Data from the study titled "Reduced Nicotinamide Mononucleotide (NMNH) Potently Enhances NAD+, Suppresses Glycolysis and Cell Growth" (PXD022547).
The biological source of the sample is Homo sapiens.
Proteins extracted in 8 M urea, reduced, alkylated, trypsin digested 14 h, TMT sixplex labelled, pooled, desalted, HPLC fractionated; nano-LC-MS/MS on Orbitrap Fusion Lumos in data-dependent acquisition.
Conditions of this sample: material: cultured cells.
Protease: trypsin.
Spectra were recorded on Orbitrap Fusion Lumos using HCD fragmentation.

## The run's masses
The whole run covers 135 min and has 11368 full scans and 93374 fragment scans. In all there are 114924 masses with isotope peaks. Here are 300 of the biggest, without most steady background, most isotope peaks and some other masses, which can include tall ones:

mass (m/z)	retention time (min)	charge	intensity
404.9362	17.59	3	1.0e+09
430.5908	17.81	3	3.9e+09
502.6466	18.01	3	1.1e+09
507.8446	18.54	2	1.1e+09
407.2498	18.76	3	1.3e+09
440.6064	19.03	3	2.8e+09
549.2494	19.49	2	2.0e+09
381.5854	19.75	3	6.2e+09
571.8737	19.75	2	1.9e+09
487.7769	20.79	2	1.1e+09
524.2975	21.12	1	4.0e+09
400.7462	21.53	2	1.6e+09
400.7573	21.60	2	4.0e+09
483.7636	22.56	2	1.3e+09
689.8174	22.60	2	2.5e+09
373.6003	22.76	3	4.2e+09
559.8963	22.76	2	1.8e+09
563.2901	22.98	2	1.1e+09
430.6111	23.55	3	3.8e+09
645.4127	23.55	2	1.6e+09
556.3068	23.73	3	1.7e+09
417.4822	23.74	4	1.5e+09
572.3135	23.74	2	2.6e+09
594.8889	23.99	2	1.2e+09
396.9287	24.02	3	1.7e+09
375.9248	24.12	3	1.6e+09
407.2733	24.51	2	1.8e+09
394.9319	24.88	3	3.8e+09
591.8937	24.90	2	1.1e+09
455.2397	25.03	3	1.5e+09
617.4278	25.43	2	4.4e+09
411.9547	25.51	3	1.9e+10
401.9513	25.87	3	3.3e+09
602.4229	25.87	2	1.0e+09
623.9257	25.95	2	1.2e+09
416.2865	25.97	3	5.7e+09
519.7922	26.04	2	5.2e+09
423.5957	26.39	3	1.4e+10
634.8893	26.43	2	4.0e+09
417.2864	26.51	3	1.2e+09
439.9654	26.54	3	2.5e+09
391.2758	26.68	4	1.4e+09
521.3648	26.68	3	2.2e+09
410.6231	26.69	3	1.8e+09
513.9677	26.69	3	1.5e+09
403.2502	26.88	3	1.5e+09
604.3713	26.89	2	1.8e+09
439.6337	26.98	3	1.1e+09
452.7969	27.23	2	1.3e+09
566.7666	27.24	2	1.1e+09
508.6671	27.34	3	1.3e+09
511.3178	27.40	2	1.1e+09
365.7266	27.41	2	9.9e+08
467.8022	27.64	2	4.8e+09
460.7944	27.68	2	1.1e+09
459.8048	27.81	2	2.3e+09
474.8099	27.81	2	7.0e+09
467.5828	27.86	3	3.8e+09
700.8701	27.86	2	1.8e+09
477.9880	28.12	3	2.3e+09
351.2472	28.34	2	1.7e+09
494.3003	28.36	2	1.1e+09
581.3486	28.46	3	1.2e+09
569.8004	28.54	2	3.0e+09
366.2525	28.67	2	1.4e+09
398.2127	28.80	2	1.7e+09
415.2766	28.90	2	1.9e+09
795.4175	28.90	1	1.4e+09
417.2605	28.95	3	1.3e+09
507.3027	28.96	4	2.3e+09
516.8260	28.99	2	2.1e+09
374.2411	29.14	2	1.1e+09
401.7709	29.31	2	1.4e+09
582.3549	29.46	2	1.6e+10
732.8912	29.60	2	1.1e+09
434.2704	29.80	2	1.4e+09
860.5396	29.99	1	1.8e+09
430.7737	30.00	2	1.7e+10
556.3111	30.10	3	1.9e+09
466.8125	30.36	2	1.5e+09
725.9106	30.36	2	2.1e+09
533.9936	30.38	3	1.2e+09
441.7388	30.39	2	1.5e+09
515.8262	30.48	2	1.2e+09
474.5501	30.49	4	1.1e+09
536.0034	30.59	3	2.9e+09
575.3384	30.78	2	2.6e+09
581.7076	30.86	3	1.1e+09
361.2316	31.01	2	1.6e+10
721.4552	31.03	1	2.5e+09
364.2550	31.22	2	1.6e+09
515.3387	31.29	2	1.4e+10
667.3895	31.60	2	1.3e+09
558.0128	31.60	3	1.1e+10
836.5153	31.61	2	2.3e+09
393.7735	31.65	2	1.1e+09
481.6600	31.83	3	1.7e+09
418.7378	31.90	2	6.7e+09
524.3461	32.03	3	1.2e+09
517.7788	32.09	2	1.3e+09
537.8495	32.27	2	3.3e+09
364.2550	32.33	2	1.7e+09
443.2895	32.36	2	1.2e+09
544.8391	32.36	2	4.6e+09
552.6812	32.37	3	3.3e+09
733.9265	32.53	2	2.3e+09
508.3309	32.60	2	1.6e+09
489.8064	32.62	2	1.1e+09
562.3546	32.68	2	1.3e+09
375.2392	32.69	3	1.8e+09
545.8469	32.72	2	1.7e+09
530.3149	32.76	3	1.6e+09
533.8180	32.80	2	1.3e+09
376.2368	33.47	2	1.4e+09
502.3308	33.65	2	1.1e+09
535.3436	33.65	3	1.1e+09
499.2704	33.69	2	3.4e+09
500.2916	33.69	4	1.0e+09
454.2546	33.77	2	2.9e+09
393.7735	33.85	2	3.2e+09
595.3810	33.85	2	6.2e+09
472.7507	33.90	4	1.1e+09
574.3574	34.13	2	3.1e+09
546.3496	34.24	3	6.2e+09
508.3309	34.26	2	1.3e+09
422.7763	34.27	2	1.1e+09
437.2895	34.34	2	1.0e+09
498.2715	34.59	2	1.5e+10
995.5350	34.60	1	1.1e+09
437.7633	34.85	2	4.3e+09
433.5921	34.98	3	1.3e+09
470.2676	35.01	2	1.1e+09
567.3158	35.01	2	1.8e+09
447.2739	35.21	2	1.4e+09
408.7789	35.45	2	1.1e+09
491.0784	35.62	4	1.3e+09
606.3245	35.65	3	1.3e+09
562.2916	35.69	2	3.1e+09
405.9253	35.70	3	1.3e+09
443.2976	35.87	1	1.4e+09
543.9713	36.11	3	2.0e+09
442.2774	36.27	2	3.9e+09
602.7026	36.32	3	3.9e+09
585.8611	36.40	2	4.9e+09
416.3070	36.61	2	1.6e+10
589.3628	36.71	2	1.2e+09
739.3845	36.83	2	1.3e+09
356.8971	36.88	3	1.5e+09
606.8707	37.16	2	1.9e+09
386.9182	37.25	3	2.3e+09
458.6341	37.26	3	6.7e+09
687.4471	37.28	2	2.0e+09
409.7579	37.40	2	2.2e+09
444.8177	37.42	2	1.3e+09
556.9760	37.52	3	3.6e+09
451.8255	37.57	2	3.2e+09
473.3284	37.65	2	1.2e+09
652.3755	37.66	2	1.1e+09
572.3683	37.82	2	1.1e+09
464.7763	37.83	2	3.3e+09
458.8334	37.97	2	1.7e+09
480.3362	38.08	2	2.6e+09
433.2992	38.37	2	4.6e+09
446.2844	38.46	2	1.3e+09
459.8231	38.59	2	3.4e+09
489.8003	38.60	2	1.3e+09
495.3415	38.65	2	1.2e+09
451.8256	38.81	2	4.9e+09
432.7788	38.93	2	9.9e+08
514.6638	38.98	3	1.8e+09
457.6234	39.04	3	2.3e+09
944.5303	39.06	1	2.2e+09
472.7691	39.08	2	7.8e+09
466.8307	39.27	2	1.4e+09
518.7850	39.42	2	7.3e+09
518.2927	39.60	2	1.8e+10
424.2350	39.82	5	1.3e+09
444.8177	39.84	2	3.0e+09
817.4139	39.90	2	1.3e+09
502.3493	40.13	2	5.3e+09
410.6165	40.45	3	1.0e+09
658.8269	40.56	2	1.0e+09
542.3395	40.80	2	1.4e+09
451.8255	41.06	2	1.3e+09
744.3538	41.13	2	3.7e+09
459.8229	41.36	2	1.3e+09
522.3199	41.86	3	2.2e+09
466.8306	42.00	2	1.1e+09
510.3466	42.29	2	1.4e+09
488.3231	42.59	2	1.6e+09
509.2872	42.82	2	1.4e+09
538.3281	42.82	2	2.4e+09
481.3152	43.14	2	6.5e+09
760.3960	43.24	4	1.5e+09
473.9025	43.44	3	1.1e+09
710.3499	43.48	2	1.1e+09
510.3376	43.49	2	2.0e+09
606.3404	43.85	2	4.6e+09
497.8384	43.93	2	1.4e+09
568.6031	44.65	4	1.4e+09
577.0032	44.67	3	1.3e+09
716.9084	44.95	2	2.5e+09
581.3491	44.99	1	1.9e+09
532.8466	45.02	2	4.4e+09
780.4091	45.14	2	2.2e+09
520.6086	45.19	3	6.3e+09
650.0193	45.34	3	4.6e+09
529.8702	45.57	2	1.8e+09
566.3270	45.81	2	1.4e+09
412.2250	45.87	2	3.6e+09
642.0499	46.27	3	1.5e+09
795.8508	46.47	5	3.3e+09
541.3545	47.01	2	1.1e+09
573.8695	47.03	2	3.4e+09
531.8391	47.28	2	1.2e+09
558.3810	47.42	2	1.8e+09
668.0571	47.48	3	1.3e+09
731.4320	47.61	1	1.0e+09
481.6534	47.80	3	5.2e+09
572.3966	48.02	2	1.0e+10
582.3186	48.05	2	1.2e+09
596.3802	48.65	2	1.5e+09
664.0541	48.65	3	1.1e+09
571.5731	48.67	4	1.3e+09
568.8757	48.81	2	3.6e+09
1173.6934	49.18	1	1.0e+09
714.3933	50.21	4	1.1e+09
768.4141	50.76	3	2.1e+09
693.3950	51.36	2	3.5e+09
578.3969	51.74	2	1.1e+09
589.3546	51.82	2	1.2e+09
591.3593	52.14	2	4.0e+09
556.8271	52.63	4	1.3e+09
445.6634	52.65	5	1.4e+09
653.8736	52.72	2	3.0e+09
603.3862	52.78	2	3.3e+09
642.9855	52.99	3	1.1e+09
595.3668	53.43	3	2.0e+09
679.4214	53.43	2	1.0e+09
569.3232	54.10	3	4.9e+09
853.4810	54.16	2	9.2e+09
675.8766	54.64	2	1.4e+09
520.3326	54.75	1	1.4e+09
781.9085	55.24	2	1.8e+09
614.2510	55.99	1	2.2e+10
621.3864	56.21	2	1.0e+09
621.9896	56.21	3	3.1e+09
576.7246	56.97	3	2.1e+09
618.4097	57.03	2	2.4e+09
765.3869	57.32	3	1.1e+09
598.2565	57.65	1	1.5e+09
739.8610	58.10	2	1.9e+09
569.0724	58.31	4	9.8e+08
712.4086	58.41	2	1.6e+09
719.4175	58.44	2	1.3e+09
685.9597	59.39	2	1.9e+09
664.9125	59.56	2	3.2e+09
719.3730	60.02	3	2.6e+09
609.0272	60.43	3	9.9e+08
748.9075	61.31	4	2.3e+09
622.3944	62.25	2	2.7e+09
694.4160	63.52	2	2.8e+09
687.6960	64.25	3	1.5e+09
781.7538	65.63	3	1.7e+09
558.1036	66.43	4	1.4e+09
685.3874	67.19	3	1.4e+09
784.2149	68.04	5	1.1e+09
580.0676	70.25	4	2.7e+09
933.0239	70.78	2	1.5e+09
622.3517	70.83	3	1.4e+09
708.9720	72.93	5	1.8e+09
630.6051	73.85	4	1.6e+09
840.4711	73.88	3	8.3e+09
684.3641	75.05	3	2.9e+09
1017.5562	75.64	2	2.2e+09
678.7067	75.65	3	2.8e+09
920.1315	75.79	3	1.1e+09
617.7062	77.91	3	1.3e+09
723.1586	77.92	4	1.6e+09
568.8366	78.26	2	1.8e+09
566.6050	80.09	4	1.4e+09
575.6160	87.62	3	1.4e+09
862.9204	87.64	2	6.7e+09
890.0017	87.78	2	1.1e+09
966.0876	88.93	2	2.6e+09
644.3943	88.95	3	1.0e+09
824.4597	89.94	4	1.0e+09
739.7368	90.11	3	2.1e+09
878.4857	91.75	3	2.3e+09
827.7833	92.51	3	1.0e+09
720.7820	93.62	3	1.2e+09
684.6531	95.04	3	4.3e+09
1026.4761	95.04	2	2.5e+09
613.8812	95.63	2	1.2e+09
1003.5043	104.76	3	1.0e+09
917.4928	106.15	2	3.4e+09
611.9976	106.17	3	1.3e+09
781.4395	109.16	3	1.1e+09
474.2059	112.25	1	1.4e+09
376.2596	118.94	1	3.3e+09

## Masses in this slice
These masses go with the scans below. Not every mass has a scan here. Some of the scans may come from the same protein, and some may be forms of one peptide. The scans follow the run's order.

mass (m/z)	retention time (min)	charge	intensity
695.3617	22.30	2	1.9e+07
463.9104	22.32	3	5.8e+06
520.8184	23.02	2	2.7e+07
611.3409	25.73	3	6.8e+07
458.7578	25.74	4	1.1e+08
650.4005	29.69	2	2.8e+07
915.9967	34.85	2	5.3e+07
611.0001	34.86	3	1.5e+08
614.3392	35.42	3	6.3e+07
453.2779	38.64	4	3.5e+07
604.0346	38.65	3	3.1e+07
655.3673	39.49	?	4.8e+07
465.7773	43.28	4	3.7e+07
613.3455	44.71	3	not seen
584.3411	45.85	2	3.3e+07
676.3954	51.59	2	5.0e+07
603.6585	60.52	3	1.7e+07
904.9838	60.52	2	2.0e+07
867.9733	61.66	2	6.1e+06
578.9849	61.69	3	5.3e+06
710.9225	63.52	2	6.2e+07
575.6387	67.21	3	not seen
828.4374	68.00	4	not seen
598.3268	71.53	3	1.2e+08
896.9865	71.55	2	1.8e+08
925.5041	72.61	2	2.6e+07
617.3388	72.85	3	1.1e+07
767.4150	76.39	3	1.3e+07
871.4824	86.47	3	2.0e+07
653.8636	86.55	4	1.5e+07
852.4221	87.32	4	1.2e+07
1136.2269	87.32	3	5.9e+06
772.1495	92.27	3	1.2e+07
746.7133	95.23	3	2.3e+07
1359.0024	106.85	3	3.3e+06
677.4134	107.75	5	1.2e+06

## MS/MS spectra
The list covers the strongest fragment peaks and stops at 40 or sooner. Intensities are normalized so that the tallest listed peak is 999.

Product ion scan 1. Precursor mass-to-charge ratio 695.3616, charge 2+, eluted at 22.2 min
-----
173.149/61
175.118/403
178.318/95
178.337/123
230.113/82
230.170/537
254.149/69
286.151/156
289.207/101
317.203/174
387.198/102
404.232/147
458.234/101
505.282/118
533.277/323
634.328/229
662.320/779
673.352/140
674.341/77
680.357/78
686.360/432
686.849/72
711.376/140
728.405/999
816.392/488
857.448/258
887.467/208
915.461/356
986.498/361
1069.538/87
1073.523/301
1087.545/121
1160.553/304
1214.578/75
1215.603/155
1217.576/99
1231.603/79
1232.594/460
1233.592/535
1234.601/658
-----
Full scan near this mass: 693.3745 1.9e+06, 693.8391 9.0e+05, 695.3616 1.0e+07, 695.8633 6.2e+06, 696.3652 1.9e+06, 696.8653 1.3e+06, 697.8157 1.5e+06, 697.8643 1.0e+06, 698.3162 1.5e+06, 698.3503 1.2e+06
Best hit: (tmt)-SSEEPGVATQR - almost certain
Identified fragments: y1 (175.118); y7 (728.405); y8 (857.448); y10 (1073.523); b1 (317.203); b2 (404.232); b3 (533.277); b4 (662.320); b6 (816.392); b7 (915.461); b8 (986.498); b9 (1087.545); b10 (1215.603); y2-NH3 (286.151); y3-NH3 (387.198); y4-NH3 (458.234); y7-NH3 (711.376); b9-H2O (1069.538); a1 (289.207); a3 (505.282); a4 (634.328); a7 (887.467); precursor-H2O^2 (686.360); precursor-NH3^2 (686.849); internal-TQ (230.113); internal-PGV (254.149); cleaved tag (230.170)

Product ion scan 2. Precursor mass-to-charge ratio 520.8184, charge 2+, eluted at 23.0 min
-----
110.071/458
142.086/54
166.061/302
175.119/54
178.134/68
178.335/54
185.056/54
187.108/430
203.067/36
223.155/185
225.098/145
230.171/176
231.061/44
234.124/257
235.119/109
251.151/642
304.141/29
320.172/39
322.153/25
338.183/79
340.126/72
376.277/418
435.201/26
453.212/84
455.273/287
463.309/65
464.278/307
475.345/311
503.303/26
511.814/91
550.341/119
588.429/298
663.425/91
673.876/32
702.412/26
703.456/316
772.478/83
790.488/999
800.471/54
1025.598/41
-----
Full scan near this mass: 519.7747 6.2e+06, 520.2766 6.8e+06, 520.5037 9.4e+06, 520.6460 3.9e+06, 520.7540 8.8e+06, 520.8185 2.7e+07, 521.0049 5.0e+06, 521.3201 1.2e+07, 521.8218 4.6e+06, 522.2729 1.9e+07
Best hit: IHSDIVK(tmt) - almost certain
Identified fragments: y1 (376.277); y2 (475.345); y3 (588.429); y4 (703.456); y5 (790.488); y6^2 (464.278); b2 (251.151); b3 (338.183); b4 (453.212); y5-H2O (772.478); y6-H2O^2 (455.273); b3-H2O (320.172); b4-H2O (435.201); a2 (223.155); precursor-H2O^2 (511.814); internal-SD-H2O (185.056); internal-SD (203.067); internal-HS (225.098); internal-HSD (340.126); immonium H (110.071); cleaved tag (230.171)

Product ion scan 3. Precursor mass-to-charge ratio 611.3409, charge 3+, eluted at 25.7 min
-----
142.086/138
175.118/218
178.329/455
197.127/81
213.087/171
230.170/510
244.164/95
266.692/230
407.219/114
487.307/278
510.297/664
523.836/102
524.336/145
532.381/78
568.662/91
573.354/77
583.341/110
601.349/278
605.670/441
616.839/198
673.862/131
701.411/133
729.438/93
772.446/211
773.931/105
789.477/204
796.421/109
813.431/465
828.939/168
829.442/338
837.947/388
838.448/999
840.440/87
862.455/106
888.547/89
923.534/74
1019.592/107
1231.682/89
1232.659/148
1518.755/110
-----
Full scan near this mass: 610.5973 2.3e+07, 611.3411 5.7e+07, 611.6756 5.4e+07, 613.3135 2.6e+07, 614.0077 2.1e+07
Best hit: EK(tmt)NPDMVAGEK(tmt)R - almost certain
Identified fragments: y1 (175.118); y2 (532.381); y2^2 (266.692); y5 (789.477); y6 (888.547); y7 (1019.592); y7^2 (510.297); y9 (1231.682); b2 (487.307); b3 (601.349); b5 (813.431); b5^2 (407.219); b11^2 (829.442); y4-NH3 (701.411); y5-NH3 (772.446); b3-H2O (583.341); a3 (573.354); precursor-NH3^3 (605.670); internal-PD (213.087); cleaved tag (230.170)

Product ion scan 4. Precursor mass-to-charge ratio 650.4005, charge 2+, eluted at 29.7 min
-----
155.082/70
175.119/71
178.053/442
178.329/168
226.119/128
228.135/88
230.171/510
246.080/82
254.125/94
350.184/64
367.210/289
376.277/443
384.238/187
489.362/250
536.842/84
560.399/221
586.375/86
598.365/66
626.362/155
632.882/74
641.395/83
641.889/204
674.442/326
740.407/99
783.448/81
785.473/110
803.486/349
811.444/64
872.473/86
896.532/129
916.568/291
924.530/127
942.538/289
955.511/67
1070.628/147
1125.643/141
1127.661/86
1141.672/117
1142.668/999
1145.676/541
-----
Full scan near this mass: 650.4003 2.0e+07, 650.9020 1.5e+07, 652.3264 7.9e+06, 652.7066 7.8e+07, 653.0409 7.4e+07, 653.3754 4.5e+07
Best hit: LNRIENALK(tmt) - almost certain
Identified fragments: y1 (376.277); y2 (489.362); y3 (560.399); y4 (674.442); y5 (803.486); y6 (916.568); y7^2 (536.842); b2 (228.135); b3 (384.238); b5 (626.362); b6 (740.407); b7 (811.444); b8 (924.530); y5-H2O (785.473); b3-NH3 (367.210); a5 (598.365); a7 (783.448); a8 (896.532); precursor-H2O^2 (641.395); precursor-NH3^2 (641.889); cleaved tag (230.171)

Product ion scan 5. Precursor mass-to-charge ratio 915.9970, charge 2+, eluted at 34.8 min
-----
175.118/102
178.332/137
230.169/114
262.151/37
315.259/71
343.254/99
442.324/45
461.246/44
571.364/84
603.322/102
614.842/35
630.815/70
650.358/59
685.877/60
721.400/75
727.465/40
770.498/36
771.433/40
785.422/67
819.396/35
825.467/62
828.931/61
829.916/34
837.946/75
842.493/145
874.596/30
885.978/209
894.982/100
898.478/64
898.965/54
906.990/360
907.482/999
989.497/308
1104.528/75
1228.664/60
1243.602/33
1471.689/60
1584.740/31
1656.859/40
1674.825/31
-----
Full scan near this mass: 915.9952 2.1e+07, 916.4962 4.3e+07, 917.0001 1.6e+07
Best hit: (tmt)-IVERDGLSEAAAQSR - almost certain
Identified fragments: y1 (175.118); y2 (262.151); y4 (461.246); y6 (603.322); y8 (819.396); y10 (989.497); y11 (1104.528); y12^2 (630.815); b1 (343.254); b2 (442.324); b3 (571.364); b4 (727.465); b5 (842.493); b9 (1228.664); b9^2 (614.842); b10^2 (650.358); b11^2 (685.877); b12^2 (721.400); b13^2 (785.422); b14 (1656.859); b14^2 (828.931); y12-NH3 (1243.602); y14-NH3 (1471.689); b5-NH3 (825.467); a1 (315.259); precursor-H2O^2 (906.990); precursor-NH3^2 (907.482); cleaved tag (230.169)

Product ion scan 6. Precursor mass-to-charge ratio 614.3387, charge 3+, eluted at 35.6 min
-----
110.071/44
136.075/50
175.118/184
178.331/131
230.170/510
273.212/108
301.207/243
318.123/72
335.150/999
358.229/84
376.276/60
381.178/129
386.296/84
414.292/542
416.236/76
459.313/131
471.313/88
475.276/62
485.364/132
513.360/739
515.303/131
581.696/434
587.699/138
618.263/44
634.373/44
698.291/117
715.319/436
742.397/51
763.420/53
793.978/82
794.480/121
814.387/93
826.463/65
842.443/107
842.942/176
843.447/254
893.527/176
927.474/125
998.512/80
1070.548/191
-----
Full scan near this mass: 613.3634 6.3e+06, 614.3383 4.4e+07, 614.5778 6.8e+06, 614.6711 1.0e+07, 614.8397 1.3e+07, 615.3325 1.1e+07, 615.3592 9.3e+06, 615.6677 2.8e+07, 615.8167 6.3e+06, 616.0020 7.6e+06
Best hit: (tmt)-QIYEEANK(tmt)TMR - highly likely
Identified fragments: y1 (175.118); y6^2 (475.276); y10^2 (742.397); b1 (358.229); b2 (471.313); b3 (634.373); b4 (763.420); immonium Y (136.075); cleaved tag (230.170)

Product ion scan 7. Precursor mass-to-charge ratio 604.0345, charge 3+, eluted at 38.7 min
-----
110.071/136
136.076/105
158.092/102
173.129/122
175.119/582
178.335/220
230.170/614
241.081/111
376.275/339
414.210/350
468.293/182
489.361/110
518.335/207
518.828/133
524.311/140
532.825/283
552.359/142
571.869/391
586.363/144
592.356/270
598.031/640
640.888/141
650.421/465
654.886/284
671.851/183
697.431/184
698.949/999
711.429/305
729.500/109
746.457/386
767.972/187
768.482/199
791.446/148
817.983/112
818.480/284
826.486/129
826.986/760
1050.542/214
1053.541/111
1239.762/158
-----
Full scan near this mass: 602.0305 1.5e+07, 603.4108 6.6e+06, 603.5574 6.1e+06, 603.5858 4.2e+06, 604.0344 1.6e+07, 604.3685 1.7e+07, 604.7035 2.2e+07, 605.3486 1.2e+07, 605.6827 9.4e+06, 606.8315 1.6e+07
Best hit: QERPPVK(tmt)PFILTR - almost certain
Identified fragments: y1 (175.119); y6 (746.457); y7^2 (552.359); y9^2 (650.421); y10^2 (698.949); y11^3 (518.335); b3 (414.210); b7^2 (532.825); b9^2 (654.886); b10^2 (711.429); b11^2 (767.972); y1-NH3 (158.092); y11-NH3^2 (768.482); b2-NH3 (241.081); b7-NH3^2 (524.311); precursor-H2O^3 (598.031); cleaved tag (230.170)

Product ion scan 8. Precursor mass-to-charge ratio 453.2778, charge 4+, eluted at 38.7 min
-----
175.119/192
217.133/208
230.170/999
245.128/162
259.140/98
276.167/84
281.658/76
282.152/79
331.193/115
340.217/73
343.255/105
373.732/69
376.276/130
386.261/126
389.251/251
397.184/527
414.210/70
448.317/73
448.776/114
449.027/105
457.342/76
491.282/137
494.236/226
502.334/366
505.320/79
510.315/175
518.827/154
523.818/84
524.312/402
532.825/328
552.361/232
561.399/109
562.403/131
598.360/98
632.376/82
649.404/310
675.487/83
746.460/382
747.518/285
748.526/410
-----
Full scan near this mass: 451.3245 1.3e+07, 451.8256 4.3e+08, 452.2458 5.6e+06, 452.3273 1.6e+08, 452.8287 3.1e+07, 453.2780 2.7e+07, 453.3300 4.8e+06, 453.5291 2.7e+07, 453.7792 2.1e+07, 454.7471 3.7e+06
The same neutral mass as scan 7, at another charge and at about the same time. The peaks in common include scan 7's b3, b7^2, y1, y6 and y7^2.
Best hit: QERPPVK(tmt)PFILTR - almost certain
Identified fragments: y1 (175.119); y2 (276.167); y3 (389.251); y4 (502.334); y5 (649.404); y6 (746.460); y6^2 (373.732); y7^2 (552.361); b3 (414.210); b7^2 (532.825); y2-NH3 (259.140); y5-NH3 (632.376); b3-NH3 (397.184); b4-NH3 (494.236); b7-H2O^2 (523.818); b7-NH3^2 (524.312); precursor-H2O^4 (448.776); precursor-NH3^4 (449.027); internal-PF-CO (217.133); internal-PF (245.128); cleaved tag (230.170)

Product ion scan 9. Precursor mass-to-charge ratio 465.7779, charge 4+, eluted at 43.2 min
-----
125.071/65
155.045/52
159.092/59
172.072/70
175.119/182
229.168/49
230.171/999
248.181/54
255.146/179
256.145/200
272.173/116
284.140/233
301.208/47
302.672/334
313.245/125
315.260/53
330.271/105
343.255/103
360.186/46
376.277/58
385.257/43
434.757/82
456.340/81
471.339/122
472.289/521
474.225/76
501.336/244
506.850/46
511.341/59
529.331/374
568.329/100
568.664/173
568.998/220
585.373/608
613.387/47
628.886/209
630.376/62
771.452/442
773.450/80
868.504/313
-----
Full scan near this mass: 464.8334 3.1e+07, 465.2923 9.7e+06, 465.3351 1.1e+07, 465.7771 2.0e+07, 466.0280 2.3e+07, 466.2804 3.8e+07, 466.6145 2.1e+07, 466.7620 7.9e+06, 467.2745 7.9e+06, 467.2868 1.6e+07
Best hit: (tmt)-ILQK(tmt)AEDLC(cam)RR - almost certain
Identified fragments: y1 (175.119); y4^2 (302.672); y5^2 (360.186); b1 (343.255); b2 (456.340); b5^2 (506.850); b7^2 (628.886); y3-NH3 (474.225); a1 (315.260); cleaved tag (230.171)

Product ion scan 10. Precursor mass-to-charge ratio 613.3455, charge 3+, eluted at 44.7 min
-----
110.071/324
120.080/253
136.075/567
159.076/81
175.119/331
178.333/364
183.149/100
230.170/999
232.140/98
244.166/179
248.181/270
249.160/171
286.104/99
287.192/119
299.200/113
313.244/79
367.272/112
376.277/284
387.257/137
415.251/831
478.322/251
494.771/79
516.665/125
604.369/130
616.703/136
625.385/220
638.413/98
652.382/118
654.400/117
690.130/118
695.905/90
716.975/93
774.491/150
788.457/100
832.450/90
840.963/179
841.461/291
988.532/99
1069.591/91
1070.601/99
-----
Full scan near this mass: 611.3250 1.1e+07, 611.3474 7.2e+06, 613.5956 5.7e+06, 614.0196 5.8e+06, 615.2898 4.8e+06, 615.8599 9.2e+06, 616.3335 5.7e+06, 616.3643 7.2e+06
Best hit: not identified

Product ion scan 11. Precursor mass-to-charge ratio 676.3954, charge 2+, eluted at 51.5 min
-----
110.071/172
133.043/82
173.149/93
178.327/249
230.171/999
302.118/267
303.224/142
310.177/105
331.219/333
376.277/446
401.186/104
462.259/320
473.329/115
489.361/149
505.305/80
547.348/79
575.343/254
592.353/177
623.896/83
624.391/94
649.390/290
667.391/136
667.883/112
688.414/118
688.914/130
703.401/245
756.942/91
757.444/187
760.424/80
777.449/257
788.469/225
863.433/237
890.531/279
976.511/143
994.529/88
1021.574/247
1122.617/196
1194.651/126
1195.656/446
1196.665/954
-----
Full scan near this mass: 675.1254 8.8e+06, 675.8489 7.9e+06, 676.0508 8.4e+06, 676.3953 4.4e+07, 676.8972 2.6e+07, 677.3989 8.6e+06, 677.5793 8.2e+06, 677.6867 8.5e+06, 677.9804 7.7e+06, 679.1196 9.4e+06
Best hit: (tmt)-TMLQC(cam)LK(tmt) - almost certain
Identified fragments: y1 (376.277); y2 (489.361); y3 (649.390); y4 (777.449); y5 (890.531); y6 (1021.574); b1 (331.219); b2 (462.259); b3 (575.343); b4 (703.401); b5 (863.433); b6 (976.511); y4-NH3 (760.424); a1 (303.224); a3 (547.348); precursor-H2O^2 (667.391); precursor-NH3^2 (667.883); immonium C(cam) (133.043); cleaved tag (230.171)

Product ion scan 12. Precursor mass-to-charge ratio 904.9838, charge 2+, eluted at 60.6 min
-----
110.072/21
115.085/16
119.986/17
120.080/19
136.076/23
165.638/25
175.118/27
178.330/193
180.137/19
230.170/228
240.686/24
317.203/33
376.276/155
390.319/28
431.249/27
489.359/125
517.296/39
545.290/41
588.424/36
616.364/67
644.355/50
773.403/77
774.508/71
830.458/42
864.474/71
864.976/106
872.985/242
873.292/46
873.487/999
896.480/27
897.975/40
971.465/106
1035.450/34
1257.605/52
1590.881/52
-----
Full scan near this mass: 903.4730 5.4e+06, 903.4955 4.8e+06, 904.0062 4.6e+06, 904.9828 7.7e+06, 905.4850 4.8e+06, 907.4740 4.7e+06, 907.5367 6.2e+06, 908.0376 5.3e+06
Best hit: (tmt)-SNNVEM(ox)DWVLK(tmt) - almost certain
Identified fragments: y1 (376.276); y2 (489.359); y3 (588.424); y4 (774.508); b1 (317.203); b2 (431.249); b3 (545.290); b4 (644.355); b5 (773.403); b7 (1035.450); b7-CH4SO (971.465); a3 (517.296); a4 (616.364); precursor-CH4SO^2 (872.985); precursor-NH3^2 (896.480); cleaved tag (230.170)

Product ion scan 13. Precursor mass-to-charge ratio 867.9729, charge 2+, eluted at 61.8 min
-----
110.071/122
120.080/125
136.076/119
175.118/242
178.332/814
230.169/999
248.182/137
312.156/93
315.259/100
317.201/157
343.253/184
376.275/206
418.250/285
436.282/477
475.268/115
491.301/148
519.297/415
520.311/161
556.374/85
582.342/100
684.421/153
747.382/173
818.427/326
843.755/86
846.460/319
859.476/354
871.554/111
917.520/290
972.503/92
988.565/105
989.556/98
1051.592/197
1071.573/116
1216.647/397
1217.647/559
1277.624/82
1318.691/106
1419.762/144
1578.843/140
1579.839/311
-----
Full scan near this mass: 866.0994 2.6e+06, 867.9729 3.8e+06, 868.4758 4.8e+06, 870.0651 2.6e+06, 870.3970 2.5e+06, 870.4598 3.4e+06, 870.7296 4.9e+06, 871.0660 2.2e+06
Best hit: (tmt)-STTPMAPGVFLTQR - almost certain
Identified fragments: y1 (175.118); y8 (917.520); y9 (988.565); y11 (1216.647); b1 (317.201); b2 (418.250); b3 (519.297); b5 (747.382); b6 (818.427); b8 (972.503); b9 (1071.573); a3 (491.301); immonium F (120.080); cleaved tag (230.169); y11 M+1 (1217.647)

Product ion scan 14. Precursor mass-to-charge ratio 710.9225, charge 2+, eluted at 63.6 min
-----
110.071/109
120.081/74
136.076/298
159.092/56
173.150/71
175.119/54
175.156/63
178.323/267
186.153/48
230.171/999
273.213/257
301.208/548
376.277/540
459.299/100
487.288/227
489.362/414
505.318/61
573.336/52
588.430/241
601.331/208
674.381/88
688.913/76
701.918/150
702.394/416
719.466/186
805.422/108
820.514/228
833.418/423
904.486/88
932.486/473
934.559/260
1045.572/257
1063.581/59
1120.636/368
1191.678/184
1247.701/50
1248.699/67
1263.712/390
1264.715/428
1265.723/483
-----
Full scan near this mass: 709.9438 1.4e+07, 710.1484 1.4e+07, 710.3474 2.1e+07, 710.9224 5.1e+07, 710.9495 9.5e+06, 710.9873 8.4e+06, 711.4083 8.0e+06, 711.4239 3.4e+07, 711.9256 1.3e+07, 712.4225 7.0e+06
Best hit: (tmt)-AWNTMVLK(tmt) - almost certain
Identified fragments: y1 (376.277); y2 (489.362); y3 (588.430); y4 (719.466); y5 (820.514); y6 (934.559); y7 (1120.636); b1 (301.208); b2 (487.288); b3 (601.331); b5 (833.418); b6 (932.486); b7 (1045.572); a1 (273.213); a2 (459.299); a3 (573.336); a5 (805.422); precursor-H2O^2 (701.918); immonium W (159.092); cleaved tag (230.171)

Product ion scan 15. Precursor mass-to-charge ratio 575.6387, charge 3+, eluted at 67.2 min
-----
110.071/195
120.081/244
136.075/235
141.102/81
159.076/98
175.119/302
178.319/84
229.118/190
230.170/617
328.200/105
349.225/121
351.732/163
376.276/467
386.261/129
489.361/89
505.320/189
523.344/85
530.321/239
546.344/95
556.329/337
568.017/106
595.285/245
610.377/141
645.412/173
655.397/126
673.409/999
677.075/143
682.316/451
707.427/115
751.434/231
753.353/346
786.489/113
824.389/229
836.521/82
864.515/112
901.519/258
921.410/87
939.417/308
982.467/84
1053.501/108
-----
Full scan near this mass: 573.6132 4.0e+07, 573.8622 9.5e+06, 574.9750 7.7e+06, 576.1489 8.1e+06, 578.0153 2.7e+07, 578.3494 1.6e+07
Best hit: (tmt)-GVSTVIDAASGTFDR - almost certain
Identified fragments: y1 (175.119); y5 (595.285); y6 (682.316); y7 (753.353); y8 (824.389); y9 (939.417); b2 (386.261); b5 (673.409); b6 (786.489); b7 (901.519); y9-H2O (921.410); b4-H2O (556.329); b5-H2O (655.397); a5 (645.412); internal-AS (159.076); internal-ID (229.118); immonium F (120.081); cleaved tag (230.170)

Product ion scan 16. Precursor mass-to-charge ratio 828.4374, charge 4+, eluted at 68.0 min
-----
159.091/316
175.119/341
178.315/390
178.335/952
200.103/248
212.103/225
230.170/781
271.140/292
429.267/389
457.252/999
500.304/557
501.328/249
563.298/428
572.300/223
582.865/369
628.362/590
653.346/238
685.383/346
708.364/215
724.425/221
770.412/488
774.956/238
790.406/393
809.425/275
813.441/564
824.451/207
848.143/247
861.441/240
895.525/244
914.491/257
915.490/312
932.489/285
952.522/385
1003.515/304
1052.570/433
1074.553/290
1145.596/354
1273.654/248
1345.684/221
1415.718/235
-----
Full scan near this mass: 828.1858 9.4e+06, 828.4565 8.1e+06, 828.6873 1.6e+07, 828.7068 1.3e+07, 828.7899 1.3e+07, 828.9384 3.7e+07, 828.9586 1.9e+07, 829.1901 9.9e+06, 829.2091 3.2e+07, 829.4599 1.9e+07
Best hit: (tmt)-GAAAQGQTQTVAAQAQALAAQAAAAAHAAQAHR - almost certain
Identified fragments: y1 (175.119); y6 (653.346); y7 (790.406); y8 (861.441); y9 (932.489); y10 (1003.515); y11 (1074.553); y12 (1145.596); y13 (1273.654); y15 (1415.718); y15^2 (708.364); b3 (429.267); b4 (500.304); b5 (628.362); b6 (685.383); b7 (813.441); b8 (914.491); internal-AQ (200.103); internal-AAQ (271.140); cleaved tag (230.170)

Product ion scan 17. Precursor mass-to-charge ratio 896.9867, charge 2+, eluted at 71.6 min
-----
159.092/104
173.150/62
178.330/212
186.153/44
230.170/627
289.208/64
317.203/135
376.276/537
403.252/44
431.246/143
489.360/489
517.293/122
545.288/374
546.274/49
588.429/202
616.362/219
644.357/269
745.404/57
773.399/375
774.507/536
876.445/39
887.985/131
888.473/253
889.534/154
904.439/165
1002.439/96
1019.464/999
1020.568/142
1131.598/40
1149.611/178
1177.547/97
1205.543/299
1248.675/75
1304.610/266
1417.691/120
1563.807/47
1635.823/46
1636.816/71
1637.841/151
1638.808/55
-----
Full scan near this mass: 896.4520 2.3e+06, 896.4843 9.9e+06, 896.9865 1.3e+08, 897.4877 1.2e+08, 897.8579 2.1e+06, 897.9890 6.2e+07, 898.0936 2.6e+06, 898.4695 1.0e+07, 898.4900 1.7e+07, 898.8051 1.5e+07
Compared with scan 12, the neutral mass is about 15.99 Da lighter. Recurring here: that scan's b2, b3, b4, b5, y1, y2, y3 and y4. Shifted by that mass: that scan's b7 to 1019.464.
Best hit: (tmt)-SNNVEMDWVLK(tmt) - almost certain
Identified fragments: y1 (376.276); y2 (489.360); y3 (588.429); y4 (774.507); y5 (889.534); y6 (1020.568); y7 (1149.611); y8 (1248.675); b1 (317.203); b2 (431.246); b3 (545.288); b4 (644.357); b5 (773.399); b6 (904.439); b7 (1019.464); b8 (1205.543); b9 (1304.610); b10 (1417.691); y7-H2O (1131.598); b7-NH3 (1002.439); a1 (289.208); a2 (403.252); a3 (517.293); a4 (616.362); a5 (745.404); a6 (876.445); a8 (1177.547); precursor-H2O^2 (887.985); precursor-NH3^2 (888.473); immonium W (159.092); cleaved tag (230.170)

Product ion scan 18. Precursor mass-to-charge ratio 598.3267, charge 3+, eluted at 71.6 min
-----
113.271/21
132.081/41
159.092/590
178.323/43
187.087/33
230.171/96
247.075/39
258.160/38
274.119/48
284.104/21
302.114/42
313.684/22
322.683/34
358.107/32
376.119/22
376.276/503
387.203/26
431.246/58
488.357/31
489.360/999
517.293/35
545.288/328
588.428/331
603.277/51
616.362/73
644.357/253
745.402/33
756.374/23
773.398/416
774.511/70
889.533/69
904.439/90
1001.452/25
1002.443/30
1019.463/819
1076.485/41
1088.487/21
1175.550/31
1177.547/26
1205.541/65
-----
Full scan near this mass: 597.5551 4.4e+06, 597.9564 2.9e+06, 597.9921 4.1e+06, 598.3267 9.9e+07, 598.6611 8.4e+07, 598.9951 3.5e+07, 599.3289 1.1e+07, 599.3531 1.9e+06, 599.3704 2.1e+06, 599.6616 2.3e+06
Same neutral mass as scan 17, at another charge and at about the same time. Shared peaks include scan 17's b6, b7, b8, y1, y2, y3, y4 and y5.
Best hit: (tmt)-SNNVEMDWVLK(tmt) - almost certain
Identified fragments: y1 (376.276); y2 (489.360); y3 (588.428); y4 (774.511); y5 (889.533); b2 (431.246); b3 (545.288); b4 (644.357); b5 (773.398); b6 (904.439); b7 (1019.463); b8 (1205.541); b5-NH3 (756.374); b7-H2O (1001.452); b7-NH3 (1002.443); a3 (517.293); a4 (616.362); a5 (745.402); a8 (1177.547); internal-MD (247.075); internal-DW-CO (274.119); internal-DW (302.114); internal-EMD-H2O (358.107); internal-EMD (376.119); immonium W (159.092); cleaved tag (230.171)

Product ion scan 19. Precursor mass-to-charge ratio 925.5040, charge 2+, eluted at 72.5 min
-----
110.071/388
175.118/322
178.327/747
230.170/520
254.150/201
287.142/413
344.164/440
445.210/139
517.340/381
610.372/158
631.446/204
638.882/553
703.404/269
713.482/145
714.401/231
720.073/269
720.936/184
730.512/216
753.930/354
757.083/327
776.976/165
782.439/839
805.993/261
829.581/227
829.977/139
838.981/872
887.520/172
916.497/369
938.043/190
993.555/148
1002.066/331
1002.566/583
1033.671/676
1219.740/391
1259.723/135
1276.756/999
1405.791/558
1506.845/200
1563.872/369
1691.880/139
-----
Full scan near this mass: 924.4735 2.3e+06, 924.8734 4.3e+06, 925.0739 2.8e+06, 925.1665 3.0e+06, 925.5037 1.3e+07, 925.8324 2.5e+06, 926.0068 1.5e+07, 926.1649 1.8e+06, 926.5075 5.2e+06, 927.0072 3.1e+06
Best hit: (ac)-MLGTEGGEGFVVK(tmt)VR - almost certain
Identified fragments: y1 (175.118); y3 (631.446); y4 (730.512); y5 (829.581); y7 (1033.671); y7^2 (517.340); y9 (1219.740); y9^2 (610.372); y10 (1276.756); y10^2 (638.882); y11 (1405.791); y11^2 (703.404); y12 (1506.845); y12^2 (753.930); y13 (1563.872); y13^2 (782.439); y14^2 (838.981); b2 (287.142); b3 (344.164); b4 (445.210); y4-NH3 (713.482); y10-NH3 (1259.723); y14-H2O^2 (829.977); precursor-H2O^2 (916.497); cleaved tag (230.170)

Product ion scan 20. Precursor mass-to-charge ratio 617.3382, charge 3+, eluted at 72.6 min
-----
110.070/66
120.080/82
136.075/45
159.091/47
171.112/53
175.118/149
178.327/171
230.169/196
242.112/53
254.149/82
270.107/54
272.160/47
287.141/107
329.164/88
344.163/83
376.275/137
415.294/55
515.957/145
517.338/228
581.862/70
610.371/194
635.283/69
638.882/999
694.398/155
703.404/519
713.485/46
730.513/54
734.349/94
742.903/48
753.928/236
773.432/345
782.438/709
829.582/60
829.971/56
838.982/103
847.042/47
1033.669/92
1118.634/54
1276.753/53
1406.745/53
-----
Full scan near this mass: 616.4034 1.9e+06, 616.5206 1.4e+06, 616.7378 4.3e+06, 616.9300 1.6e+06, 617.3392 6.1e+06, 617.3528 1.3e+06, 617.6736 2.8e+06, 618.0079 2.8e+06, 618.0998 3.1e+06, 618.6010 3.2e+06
Same neutral mass as scan 19, in a different charge state and at about the same time. The peaks in common include scan 19's y7^2, y9^2, y10, y10^2, y11^2, y12^2, y13^2 and y14^2.
Best hit: (ac)-MLGTEGGEGFVVK(tmt)VR - almost certain
Identified fragments: y1 (175.118); y4 (730.513); y5 (829.582); y5^2 (415.294); y7 (1033.669); y7^2 (517.338); y8^2 (581.862); y9^2 (610.371); y10 (1276.753); y10^2 (638.882); y11^2 (703.404); y12^2 (753.928); y13^2 (782.438); y14^2 (838.982); b2 (287.141); b3 (344.163); y4-NH3 (713.485); y11-H2O^2 (694.398); y13-H2O^2 (773.432); y14-H2O^2 (829.971); internal-LG (171.112); internal-LGT-H2O (254.149); internal-LGT (272.160); immonium F (120.080); cleaved tag (230.169)

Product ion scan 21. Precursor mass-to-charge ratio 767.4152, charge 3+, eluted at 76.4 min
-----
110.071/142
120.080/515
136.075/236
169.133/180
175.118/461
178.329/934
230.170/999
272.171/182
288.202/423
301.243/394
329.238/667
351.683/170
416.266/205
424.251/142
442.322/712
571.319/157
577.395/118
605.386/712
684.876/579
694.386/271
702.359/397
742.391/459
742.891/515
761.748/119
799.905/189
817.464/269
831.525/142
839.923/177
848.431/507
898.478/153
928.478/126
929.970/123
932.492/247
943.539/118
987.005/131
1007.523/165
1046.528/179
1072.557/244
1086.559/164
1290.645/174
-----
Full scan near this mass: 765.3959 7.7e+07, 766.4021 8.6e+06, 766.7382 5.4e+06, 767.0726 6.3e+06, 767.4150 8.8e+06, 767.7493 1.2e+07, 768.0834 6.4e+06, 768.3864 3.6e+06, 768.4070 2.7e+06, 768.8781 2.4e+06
Best hit: (tmt)-VLYPN(deam)DNFFEGK(tmt)ELR - almost certain
Identified fragments: y1 (175.118); y2 (288.202); y5 (831.525); y5^2 (416.266); y9^2 (684.876); y10^2 (742.391); y11^2 (799.905); y12^2 (848.431); y13^2 (929.970); b1 (329.238); b2 (442.322); b3 (605.386); b5 (817.464); b6 (932.492); b7 (1046.528); y6-NH3 (943.539); y12-NH3^2 (839.923); a1 (301.243); a3 (577.395); immonium F (120.080); immonium Y (136.075); cleaved tag (230.170); y10^2 M+1 (742.891)

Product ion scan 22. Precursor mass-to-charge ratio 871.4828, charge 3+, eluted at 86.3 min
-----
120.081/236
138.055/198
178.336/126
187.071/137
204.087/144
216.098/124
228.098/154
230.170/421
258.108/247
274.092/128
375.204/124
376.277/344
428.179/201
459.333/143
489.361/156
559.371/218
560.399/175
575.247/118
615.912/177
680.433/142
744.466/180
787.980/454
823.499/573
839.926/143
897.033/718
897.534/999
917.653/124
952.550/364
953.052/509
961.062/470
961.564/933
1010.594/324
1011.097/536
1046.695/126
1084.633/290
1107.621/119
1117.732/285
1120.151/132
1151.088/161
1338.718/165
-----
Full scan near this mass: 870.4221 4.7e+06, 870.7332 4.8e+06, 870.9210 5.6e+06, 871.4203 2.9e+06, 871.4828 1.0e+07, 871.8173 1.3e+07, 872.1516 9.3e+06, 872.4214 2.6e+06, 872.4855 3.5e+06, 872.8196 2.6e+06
Best hit: STGEAFVQFASQEIAEK(tmt)ALK(tmt) - almost certain
Identified fragments: y1 (376.277); y2 (489.361); y3 (560.399); y4 (917.653); y4^2 (459.333); y5 (1046.695); y6 (1117.732); y6^2 (559.371); y7^2 (615.912); y8^2 (680.433); y9^2 (744.466); y10^2 (787.980); y11^2 (823.499); y12^2 (897.033); y13^2 (961.062); y14^2 (1010.594); y13-NH3^2 (952.550); b3-H2O (228.098); b5-H2O (428.179); b6-H2O (575.247); internal-GE (187.071); internal-SQ (216.098); internal-QE (258.108); internal-FVQ (375.204); immonium F (120.081); cleaved tag (230.170); y12^2 M+1 (897.534); y13-NH3^2 M+1 (953.052); y13^2 M+1 (961.564); y14^2 M+1 (1011.097)

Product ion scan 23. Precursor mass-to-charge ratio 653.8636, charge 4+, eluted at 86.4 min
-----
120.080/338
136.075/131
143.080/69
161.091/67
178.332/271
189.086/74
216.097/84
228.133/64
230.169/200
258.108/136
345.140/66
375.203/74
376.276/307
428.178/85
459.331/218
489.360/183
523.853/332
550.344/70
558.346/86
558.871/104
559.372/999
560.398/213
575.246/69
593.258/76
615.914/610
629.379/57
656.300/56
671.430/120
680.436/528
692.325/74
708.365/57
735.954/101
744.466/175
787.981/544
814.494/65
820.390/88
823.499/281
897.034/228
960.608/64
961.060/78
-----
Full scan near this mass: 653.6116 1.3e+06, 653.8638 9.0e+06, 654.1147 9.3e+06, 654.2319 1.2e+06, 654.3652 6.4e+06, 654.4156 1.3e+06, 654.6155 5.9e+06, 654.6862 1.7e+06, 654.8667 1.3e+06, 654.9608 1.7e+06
The same neutral mass as scan 22, in a different charge state and at about the same time. Shared peaks include scan 22's y6^2, y7^2, y8^2, y9^2, y10^2, y11^2, y12^2 and y13^2.
Best hit: STGEAFVQFASQEIAEK(tmt)ALK(tmt) - almost certain
Identified fragments: y1 (376.276); y2 (489.360); y3 (560.398); y4^2 (459.331); y5^2 (523.853); y6^2 (559.372); y7^2 (615.914); y8^2 (680.436); y9^2 (744.466); y10^2 (787.981); y11^2 (823.499); y12^2 (897.034); y13^2 (961.060); b2 (189.086); b6 (593.258); b7 (692.325); b8 (820.390); y8-H2O^2 (671.430); y9-NH3^2 (735.954); y11-H2O^2 (814.494); b5-H2O (428.178); b6-H2O (575.246); a2 (161.091); internal-SQ (216.097); internal-VQ (228.133); internal-QE (258.108); internal-SQE (345.140); internal-FVQ (375.203); internal-AEK(tmt) (558.346); internal-AEK(tmt)A (629.379); immonium F (120.080); cleaved tag (230.169)

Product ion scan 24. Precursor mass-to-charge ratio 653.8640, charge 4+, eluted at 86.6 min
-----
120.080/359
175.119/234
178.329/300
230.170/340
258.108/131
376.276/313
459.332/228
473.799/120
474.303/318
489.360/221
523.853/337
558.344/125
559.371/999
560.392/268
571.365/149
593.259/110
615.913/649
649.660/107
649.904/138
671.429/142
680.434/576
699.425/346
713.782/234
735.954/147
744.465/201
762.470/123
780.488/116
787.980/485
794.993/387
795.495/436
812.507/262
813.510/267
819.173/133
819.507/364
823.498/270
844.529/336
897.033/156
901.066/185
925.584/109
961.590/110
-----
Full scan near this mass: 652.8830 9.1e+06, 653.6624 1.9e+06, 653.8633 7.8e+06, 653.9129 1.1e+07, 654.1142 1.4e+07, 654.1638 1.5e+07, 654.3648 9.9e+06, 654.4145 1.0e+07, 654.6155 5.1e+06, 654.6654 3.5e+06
The same neutral mass as scan 22, in a different charge state and at about the same time. Shared peaks include scan 22's y4^2, y6^2, y7^2, y8^2, y9^2, y10^2, y11^2 and y12^2.
Best hit: STGEAFVQFASQEIAEK(tmt)ALK(tmt) - almost certain
Identified fragments: y1 (376.276); y2 (489.360); y3 (560.392); y4^2 (459.332); y5^2 (523.853); y6^2 (559.371); y7^2 (615.913); y8^2 (680.434); y9^2 (744.465); y10^2 (787.980); y11^2 (823.498); y12^2 (897.033); b6 (593.259); y8-H2O^2 (671.429); y9-NH3^2 (735.954); internal-QE (258.108); internal-AEK(tmt) (558.344); immonium F (120.080); cleaved tag (230.170)

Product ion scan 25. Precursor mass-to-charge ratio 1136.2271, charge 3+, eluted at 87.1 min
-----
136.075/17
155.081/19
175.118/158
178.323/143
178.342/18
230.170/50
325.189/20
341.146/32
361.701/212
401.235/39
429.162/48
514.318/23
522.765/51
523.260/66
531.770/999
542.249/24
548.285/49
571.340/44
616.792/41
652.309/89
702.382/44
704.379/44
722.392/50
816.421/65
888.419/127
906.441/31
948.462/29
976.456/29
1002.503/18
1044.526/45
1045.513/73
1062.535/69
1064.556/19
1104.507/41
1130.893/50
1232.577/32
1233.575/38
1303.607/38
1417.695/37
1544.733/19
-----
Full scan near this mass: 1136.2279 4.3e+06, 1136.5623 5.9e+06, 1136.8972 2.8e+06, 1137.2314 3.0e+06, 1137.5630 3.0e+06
Best hit: (tmt)-GNLGMNC(cam)QQALQTLIQETDPGADYRIDR - highly likely
Identified fragments: y1 (175.118); y5 (722.392); y5^2 (361.701); y9 (1062.535); y9^2 (531.770); b2 (401.235); b3 (514.318); b4 (571.340); b5 (702.382); b6 (816.421); b7 (976.456); b8 (1104.507); b9 (1232.577); b10 (1303.607); b12 (1544.733); y5-H2O (704.379); y8-NH3 (948.462); y9-H2O (1044.526); y9-NH3 (1045.513); y9-H2O^2 (522.765); y9-NH3^2 (523.260); internal-PG (155.081); internal-DPGA (341.146); internal-DYRI (548.285); immonium Y (136.075); cleaved tag (230.170); b9 M+1 (1233.575)

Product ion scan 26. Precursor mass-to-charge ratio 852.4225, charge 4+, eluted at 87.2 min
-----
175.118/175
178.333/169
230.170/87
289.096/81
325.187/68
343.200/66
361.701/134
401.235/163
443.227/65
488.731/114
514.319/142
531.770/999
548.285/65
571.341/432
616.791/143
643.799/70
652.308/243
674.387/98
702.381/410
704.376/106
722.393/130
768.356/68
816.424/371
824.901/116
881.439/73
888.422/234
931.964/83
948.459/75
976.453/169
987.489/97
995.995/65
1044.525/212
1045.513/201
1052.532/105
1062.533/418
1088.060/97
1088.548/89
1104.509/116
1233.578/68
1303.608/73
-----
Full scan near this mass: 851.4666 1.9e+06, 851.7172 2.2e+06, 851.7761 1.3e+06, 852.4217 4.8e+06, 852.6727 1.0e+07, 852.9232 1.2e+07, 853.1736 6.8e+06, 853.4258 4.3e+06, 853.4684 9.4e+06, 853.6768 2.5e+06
Same neutral mass as scan 25, in a different charge state and at about the same time. Shared peaks include scan 25's b7, b8, b10, y1, y5, y5^2, y9 and y9^2.
Best hit: (tmt)-GNLGMNC(cam)QQALQTLIQETDPGADYRIDR - almost certain
Identified fragments: y1 (175.118); y5 (722.393); y5^2 (361.701); y9 (1062.533); y9^2 (531.770); y13^2 (768.356); y14^2 (824.901); y15^2 (881.439); y16^2 (931.964); y17^2 (995.995); y18^2 (1052.532); y19^2 (1088.060); b2 (401.235); b3 (514.319); b4 (571.341); b5 (702.381); b6 (816.424); b7 (976.453); b8 (1104.509); b10 (1303.608); y8-NH3 (948.459); y9-H2O (1044.525); y9-NH3 (1045.513); y17-NH3^2 (987.489); a5 (674.387); internal-C(cam)Q (289.096); internal-LQT-H2O (325.187); internal-LQT (343.200); internal-DYRI (548.285); cleaved tag (230.170)

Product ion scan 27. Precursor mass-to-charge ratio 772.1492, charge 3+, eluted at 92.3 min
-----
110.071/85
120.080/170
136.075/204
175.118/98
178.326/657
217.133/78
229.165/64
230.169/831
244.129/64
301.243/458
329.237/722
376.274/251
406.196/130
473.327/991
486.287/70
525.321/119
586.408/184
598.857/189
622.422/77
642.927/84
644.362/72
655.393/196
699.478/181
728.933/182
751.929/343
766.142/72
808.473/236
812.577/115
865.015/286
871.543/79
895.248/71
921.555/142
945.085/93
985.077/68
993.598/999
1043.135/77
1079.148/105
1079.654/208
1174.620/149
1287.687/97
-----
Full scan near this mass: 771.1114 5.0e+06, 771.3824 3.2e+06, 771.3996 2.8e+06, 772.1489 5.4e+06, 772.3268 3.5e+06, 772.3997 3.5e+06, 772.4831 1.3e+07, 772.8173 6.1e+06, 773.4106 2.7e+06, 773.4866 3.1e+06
Best hit: (tmt)-VPFSQEIK(tmt)DLILPK(tmt) - almost certain
Identified fragments: y1 (376.274); y2 (473.327); y3 (586.408); y5 (812.577); y7^2 (642.927); y8^2 (699.478); y11^2 (871.543); y12^2 (945.085); y13^2 (993.598); b1 (329.237); b9^2 (751.929); b10^2 (808.473); b11^2 (865.015); b12^2 (921.555); y13-NH3^2 (985.077); a1 (301.243); precursor-H2O^3 (766.142); immonium F (120.080); cleaved tag (230.169)

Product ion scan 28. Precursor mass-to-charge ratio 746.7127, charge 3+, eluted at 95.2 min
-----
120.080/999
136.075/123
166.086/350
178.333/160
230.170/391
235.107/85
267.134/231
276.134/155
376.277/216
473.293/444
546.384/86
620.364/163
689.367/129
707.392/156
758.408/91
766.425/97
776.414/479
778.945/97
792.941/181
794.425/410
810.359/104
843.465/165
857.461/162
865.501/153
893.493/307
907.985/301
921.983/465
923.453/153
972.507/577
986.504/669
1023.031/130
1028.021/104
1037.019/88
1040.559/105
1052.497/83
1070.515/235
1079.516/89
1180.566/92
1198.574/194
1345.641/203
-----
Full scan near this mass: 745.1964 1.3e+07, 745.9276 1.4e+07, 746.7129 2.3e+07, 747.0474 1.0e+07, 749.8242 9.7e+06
Best hit: K(tmt)DFSSVFQFLREEETF - highly likely; or (tmt)-KDFSSVFQFLREEETF - less likely
Same sequence; the site is what is uncertain.
Identified fragments for the leading candidate: y1 (166.086); y2 (267.134); y6 (810.359); y7 (923.453); y8 (1070.515); y9 (1198.574); y10 (1345.641); b2 (473.293); b3 (620.364); b4 (707.392); b5 (794.425); b6 (893.493); b7 (1040.559); b11^2 (792.941); b12^2 (857.461); b13^2 (921.983); b14^2 (986.504); b15^2 (1037.019); y8-H2O (1052.497); y9-H2O (1180.566); b5-H2O (776.414); b15-H2O^2 (1028.021); a5 (766.425); a6 (865.501); internal-FS (235.107); internal-FQ (276.134); immonium F (120.080); cleaved tag (230.170)

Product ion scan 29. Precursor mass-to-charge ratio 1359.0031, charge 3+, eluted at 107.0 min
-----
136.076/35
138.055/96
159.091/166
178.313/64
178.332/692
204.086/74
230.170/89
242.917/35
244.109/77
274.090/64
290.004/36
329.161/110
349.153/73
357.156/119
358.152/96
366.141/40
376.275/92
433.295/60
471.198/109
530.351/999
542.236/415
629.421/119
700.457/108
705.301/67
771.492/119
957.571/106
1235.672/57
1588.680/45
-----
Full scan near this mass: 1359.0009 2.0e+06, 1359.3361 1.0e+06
Best hit: unknown

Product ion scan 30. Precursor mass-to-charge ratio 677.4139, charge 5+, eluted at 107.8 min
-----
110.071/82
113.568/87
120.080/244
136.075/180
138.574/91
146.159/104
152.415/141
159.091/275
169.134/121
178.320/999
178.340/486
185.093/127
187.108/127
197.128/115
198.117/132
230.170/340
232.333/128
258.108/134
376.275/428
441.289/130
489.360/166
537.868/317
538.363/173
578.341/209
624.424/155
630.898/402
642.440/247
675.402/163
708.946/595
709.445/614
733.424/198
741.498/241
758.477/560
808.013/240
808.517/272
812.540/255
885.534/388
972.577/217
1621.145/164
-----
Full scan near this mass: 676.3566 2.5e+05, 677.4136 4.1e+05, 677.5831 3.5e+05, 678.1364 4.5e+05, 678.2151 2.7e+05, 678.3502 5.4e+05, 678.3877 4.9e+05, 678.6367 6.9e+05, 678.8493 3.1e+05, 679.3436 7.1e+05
Best hit: (tmt)-VLLSVAC(cam)ILAQEQLVVGVADK(tmt)DLLK(tmt) picked at isotope +1 - highly likely
Identified fragments: y1 (376.275); y2 (489.360); y5^2 (537.868); y7^2 (630.898); y9^2 (708.946); y10^2 (758.477); y11^2 (808.013); b4 (642.440); b5 (741.498); b6 (812.540); b7 (972.577); b4-H2O (624.424); cleaved tag (230.170); y9^2 M+1 (709.445); y11^2 M+1 (808.517)

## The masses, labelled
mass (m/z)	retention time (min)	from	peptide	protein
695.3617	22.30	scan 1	(tmt)-SSEEPGVATQR	PHLDB1
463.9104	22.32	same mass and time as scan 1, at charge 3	(tmt)-SSEEPGVATQR	PHLDB1
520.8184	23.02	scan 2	IHSDIVK(tmt)	PYGL
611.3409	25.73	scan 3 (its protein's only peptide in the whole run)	EK(tmt)NPDMVAGEK(tmt)R	EIF2S2 (rests on one peptide)
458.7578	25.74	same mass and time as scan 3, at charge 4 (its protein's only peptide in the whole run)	EK(tmt)NPDMVAGEK(tmt)R	EIF2S2 (rests on one peptide)
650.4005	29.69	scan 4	LNRIENALK(tmt)	SRP72
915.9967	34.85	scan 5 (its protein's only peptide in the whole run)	(tmt)-IVERDGLSEAAAQSR	COASY (rests on one peptide)
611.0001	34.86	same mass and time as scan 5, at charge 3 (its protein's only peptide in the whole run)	(tmt)-IVERDGLSEAAAQSR	COASY (rests on one peptide)
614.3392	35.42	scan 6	(tmt)-QIYEEANK(tmt)TMR	CRNKL1
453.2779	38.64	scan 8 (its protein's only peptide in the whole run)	QERPPVK(tmt)PFILTR	IGBP1 (rests on one peptide)
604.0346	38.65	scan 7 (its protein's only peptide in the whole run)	QERPPVK(tmt)PFILTR	IGBP1 (rests on one peptide)
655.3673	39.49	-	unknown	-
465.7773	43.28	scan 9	(tmt)-ILQK(tmt)AEDLC(cam)RR	SRP72
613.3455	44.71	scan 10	unknown	-
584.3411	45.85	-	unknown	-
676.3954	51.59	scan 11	(tmt)-TMLQC(cam)LK(tmt)	GLG1
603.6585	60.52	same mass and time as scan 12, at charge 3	(tmt)-SNNVEM(ox)DWVLK(tmt)	HNRNPH1
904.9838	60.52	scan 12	(tmt)-SNNVEM(ox)DWVLK(tmt)	HNRNPH1
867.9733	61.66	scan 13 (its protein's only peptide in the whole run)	(tmt)-STTPMAPGVFLTQR	PHF8 (rests on one peptide)
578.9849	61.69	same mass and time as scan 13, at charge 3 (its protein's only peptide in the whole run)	(tmt)-STTPMAPGVFLTQR	PHF8 (rests on one peptide)
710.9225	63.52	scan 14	(tmt)-AWNTMVLK(tmt)	PYGL
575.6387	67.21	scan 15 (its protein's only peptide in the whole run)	(tmt)-GVSTVIDAASGTFDR	BCAS3 (rests on one peptide)
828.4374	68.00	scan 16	(tmt)-GAAAQGQTQTVAAQAQALAAQAAAAAHAAQAHR	PI4K2A
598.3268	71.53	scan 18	(tmt)-SNNVEMDWVLK(tmt)	HNRNPH1
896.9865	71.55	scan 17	(tmt)-SNNVEMDWVLK(tmt)	HNRNPH1
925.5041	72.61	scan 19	(ac)-MLGTEGGEGFVVK(tmt)VR	HNRNPH1
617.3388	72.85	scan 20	(ac)-MLGTEGGEGFVVK(tmt)VR	HNRNPH1
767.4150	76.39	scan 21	(tmt)-VLYPN(deam)DNFFEGK(tmt)ELR	PYGL (or a close relative)
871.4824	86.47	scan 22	STGEAFVQFASQEIAEK(tmt)ALK(tmt)	HNRNPH1 (or a close relative)
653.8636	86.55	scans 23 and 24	STGEAFVQFASQEIAEK(tmt)ALK(tmt)	HNRNPH1 (or a close relative)
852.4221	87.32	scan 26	(tmt)-GNLGMNC(cam)QQALQTLIQETDPGADYRIDR	GLG1
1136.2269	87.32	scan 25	(tmt)-GNLGMNC(cam)QQALQTLIQETDPGADYRIDR	GLG1
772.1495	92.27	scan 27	(tmt)-VPFSQEIK(tmt)DLILPK(tmt)	PI4K2A
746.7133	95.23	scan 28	K(tmt)DFSSVFQFLREEETF (site uncertain)	HIBADH
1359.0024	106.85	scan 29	unknown	-
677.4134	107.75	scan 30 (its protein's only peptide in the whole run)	(tmt)-VLLSVAC(cam)ILAQEQLVVGVADK(tmt)DLLK(tmt) picked at isotope +1	COASY (rests on one peptide)

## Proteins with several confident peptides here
- Scans 2, 14 and 21: 3 peptides of Glycogen phosphorylase, liver form (PYGL, P06737). These scans cover residues 279-293, 459-465 and 797-804 of its 847 residues. 1 of the peptides could also come from a close relative.
- Scans 4 and 9: 2 peptides of Signal recognition particle subunit SRP72 (SRP72, O76094). These scans cover residues 91-99 and 198-208 of its 671 residues.
- Scans 5 and 30: 2 peptides of Bifunctional coenzyme A synthase (COASY, Q13057). These scans cover residues 209-233 and 500-514 of its 564 residues.
- Scans 11, 25 and 26: 2 peptides of Golgi apparatus protein 1 (GLG1, Q92896). These scans cover residues 474-501 and 899-905 of its 1179 residues.
- Scans 12, 17, 18, 19, 20, 22, 23 and 24: 3 peptides of Heterogeneous nuclear ribonucleoprotein H (HNRNPH1, P31943). These scans cover residues 2-16, 88-98 and 151-170 of its 449 residues. 1 of the peptides could also come from a close relative.
- Scans 16 and 27: 2 peptides of Phosphatidylinositol 4-kinase type 2-alpha (PI4K2A, Q9BTU6). These scans cover residues 67-99 and 374-387 of its 479 residues.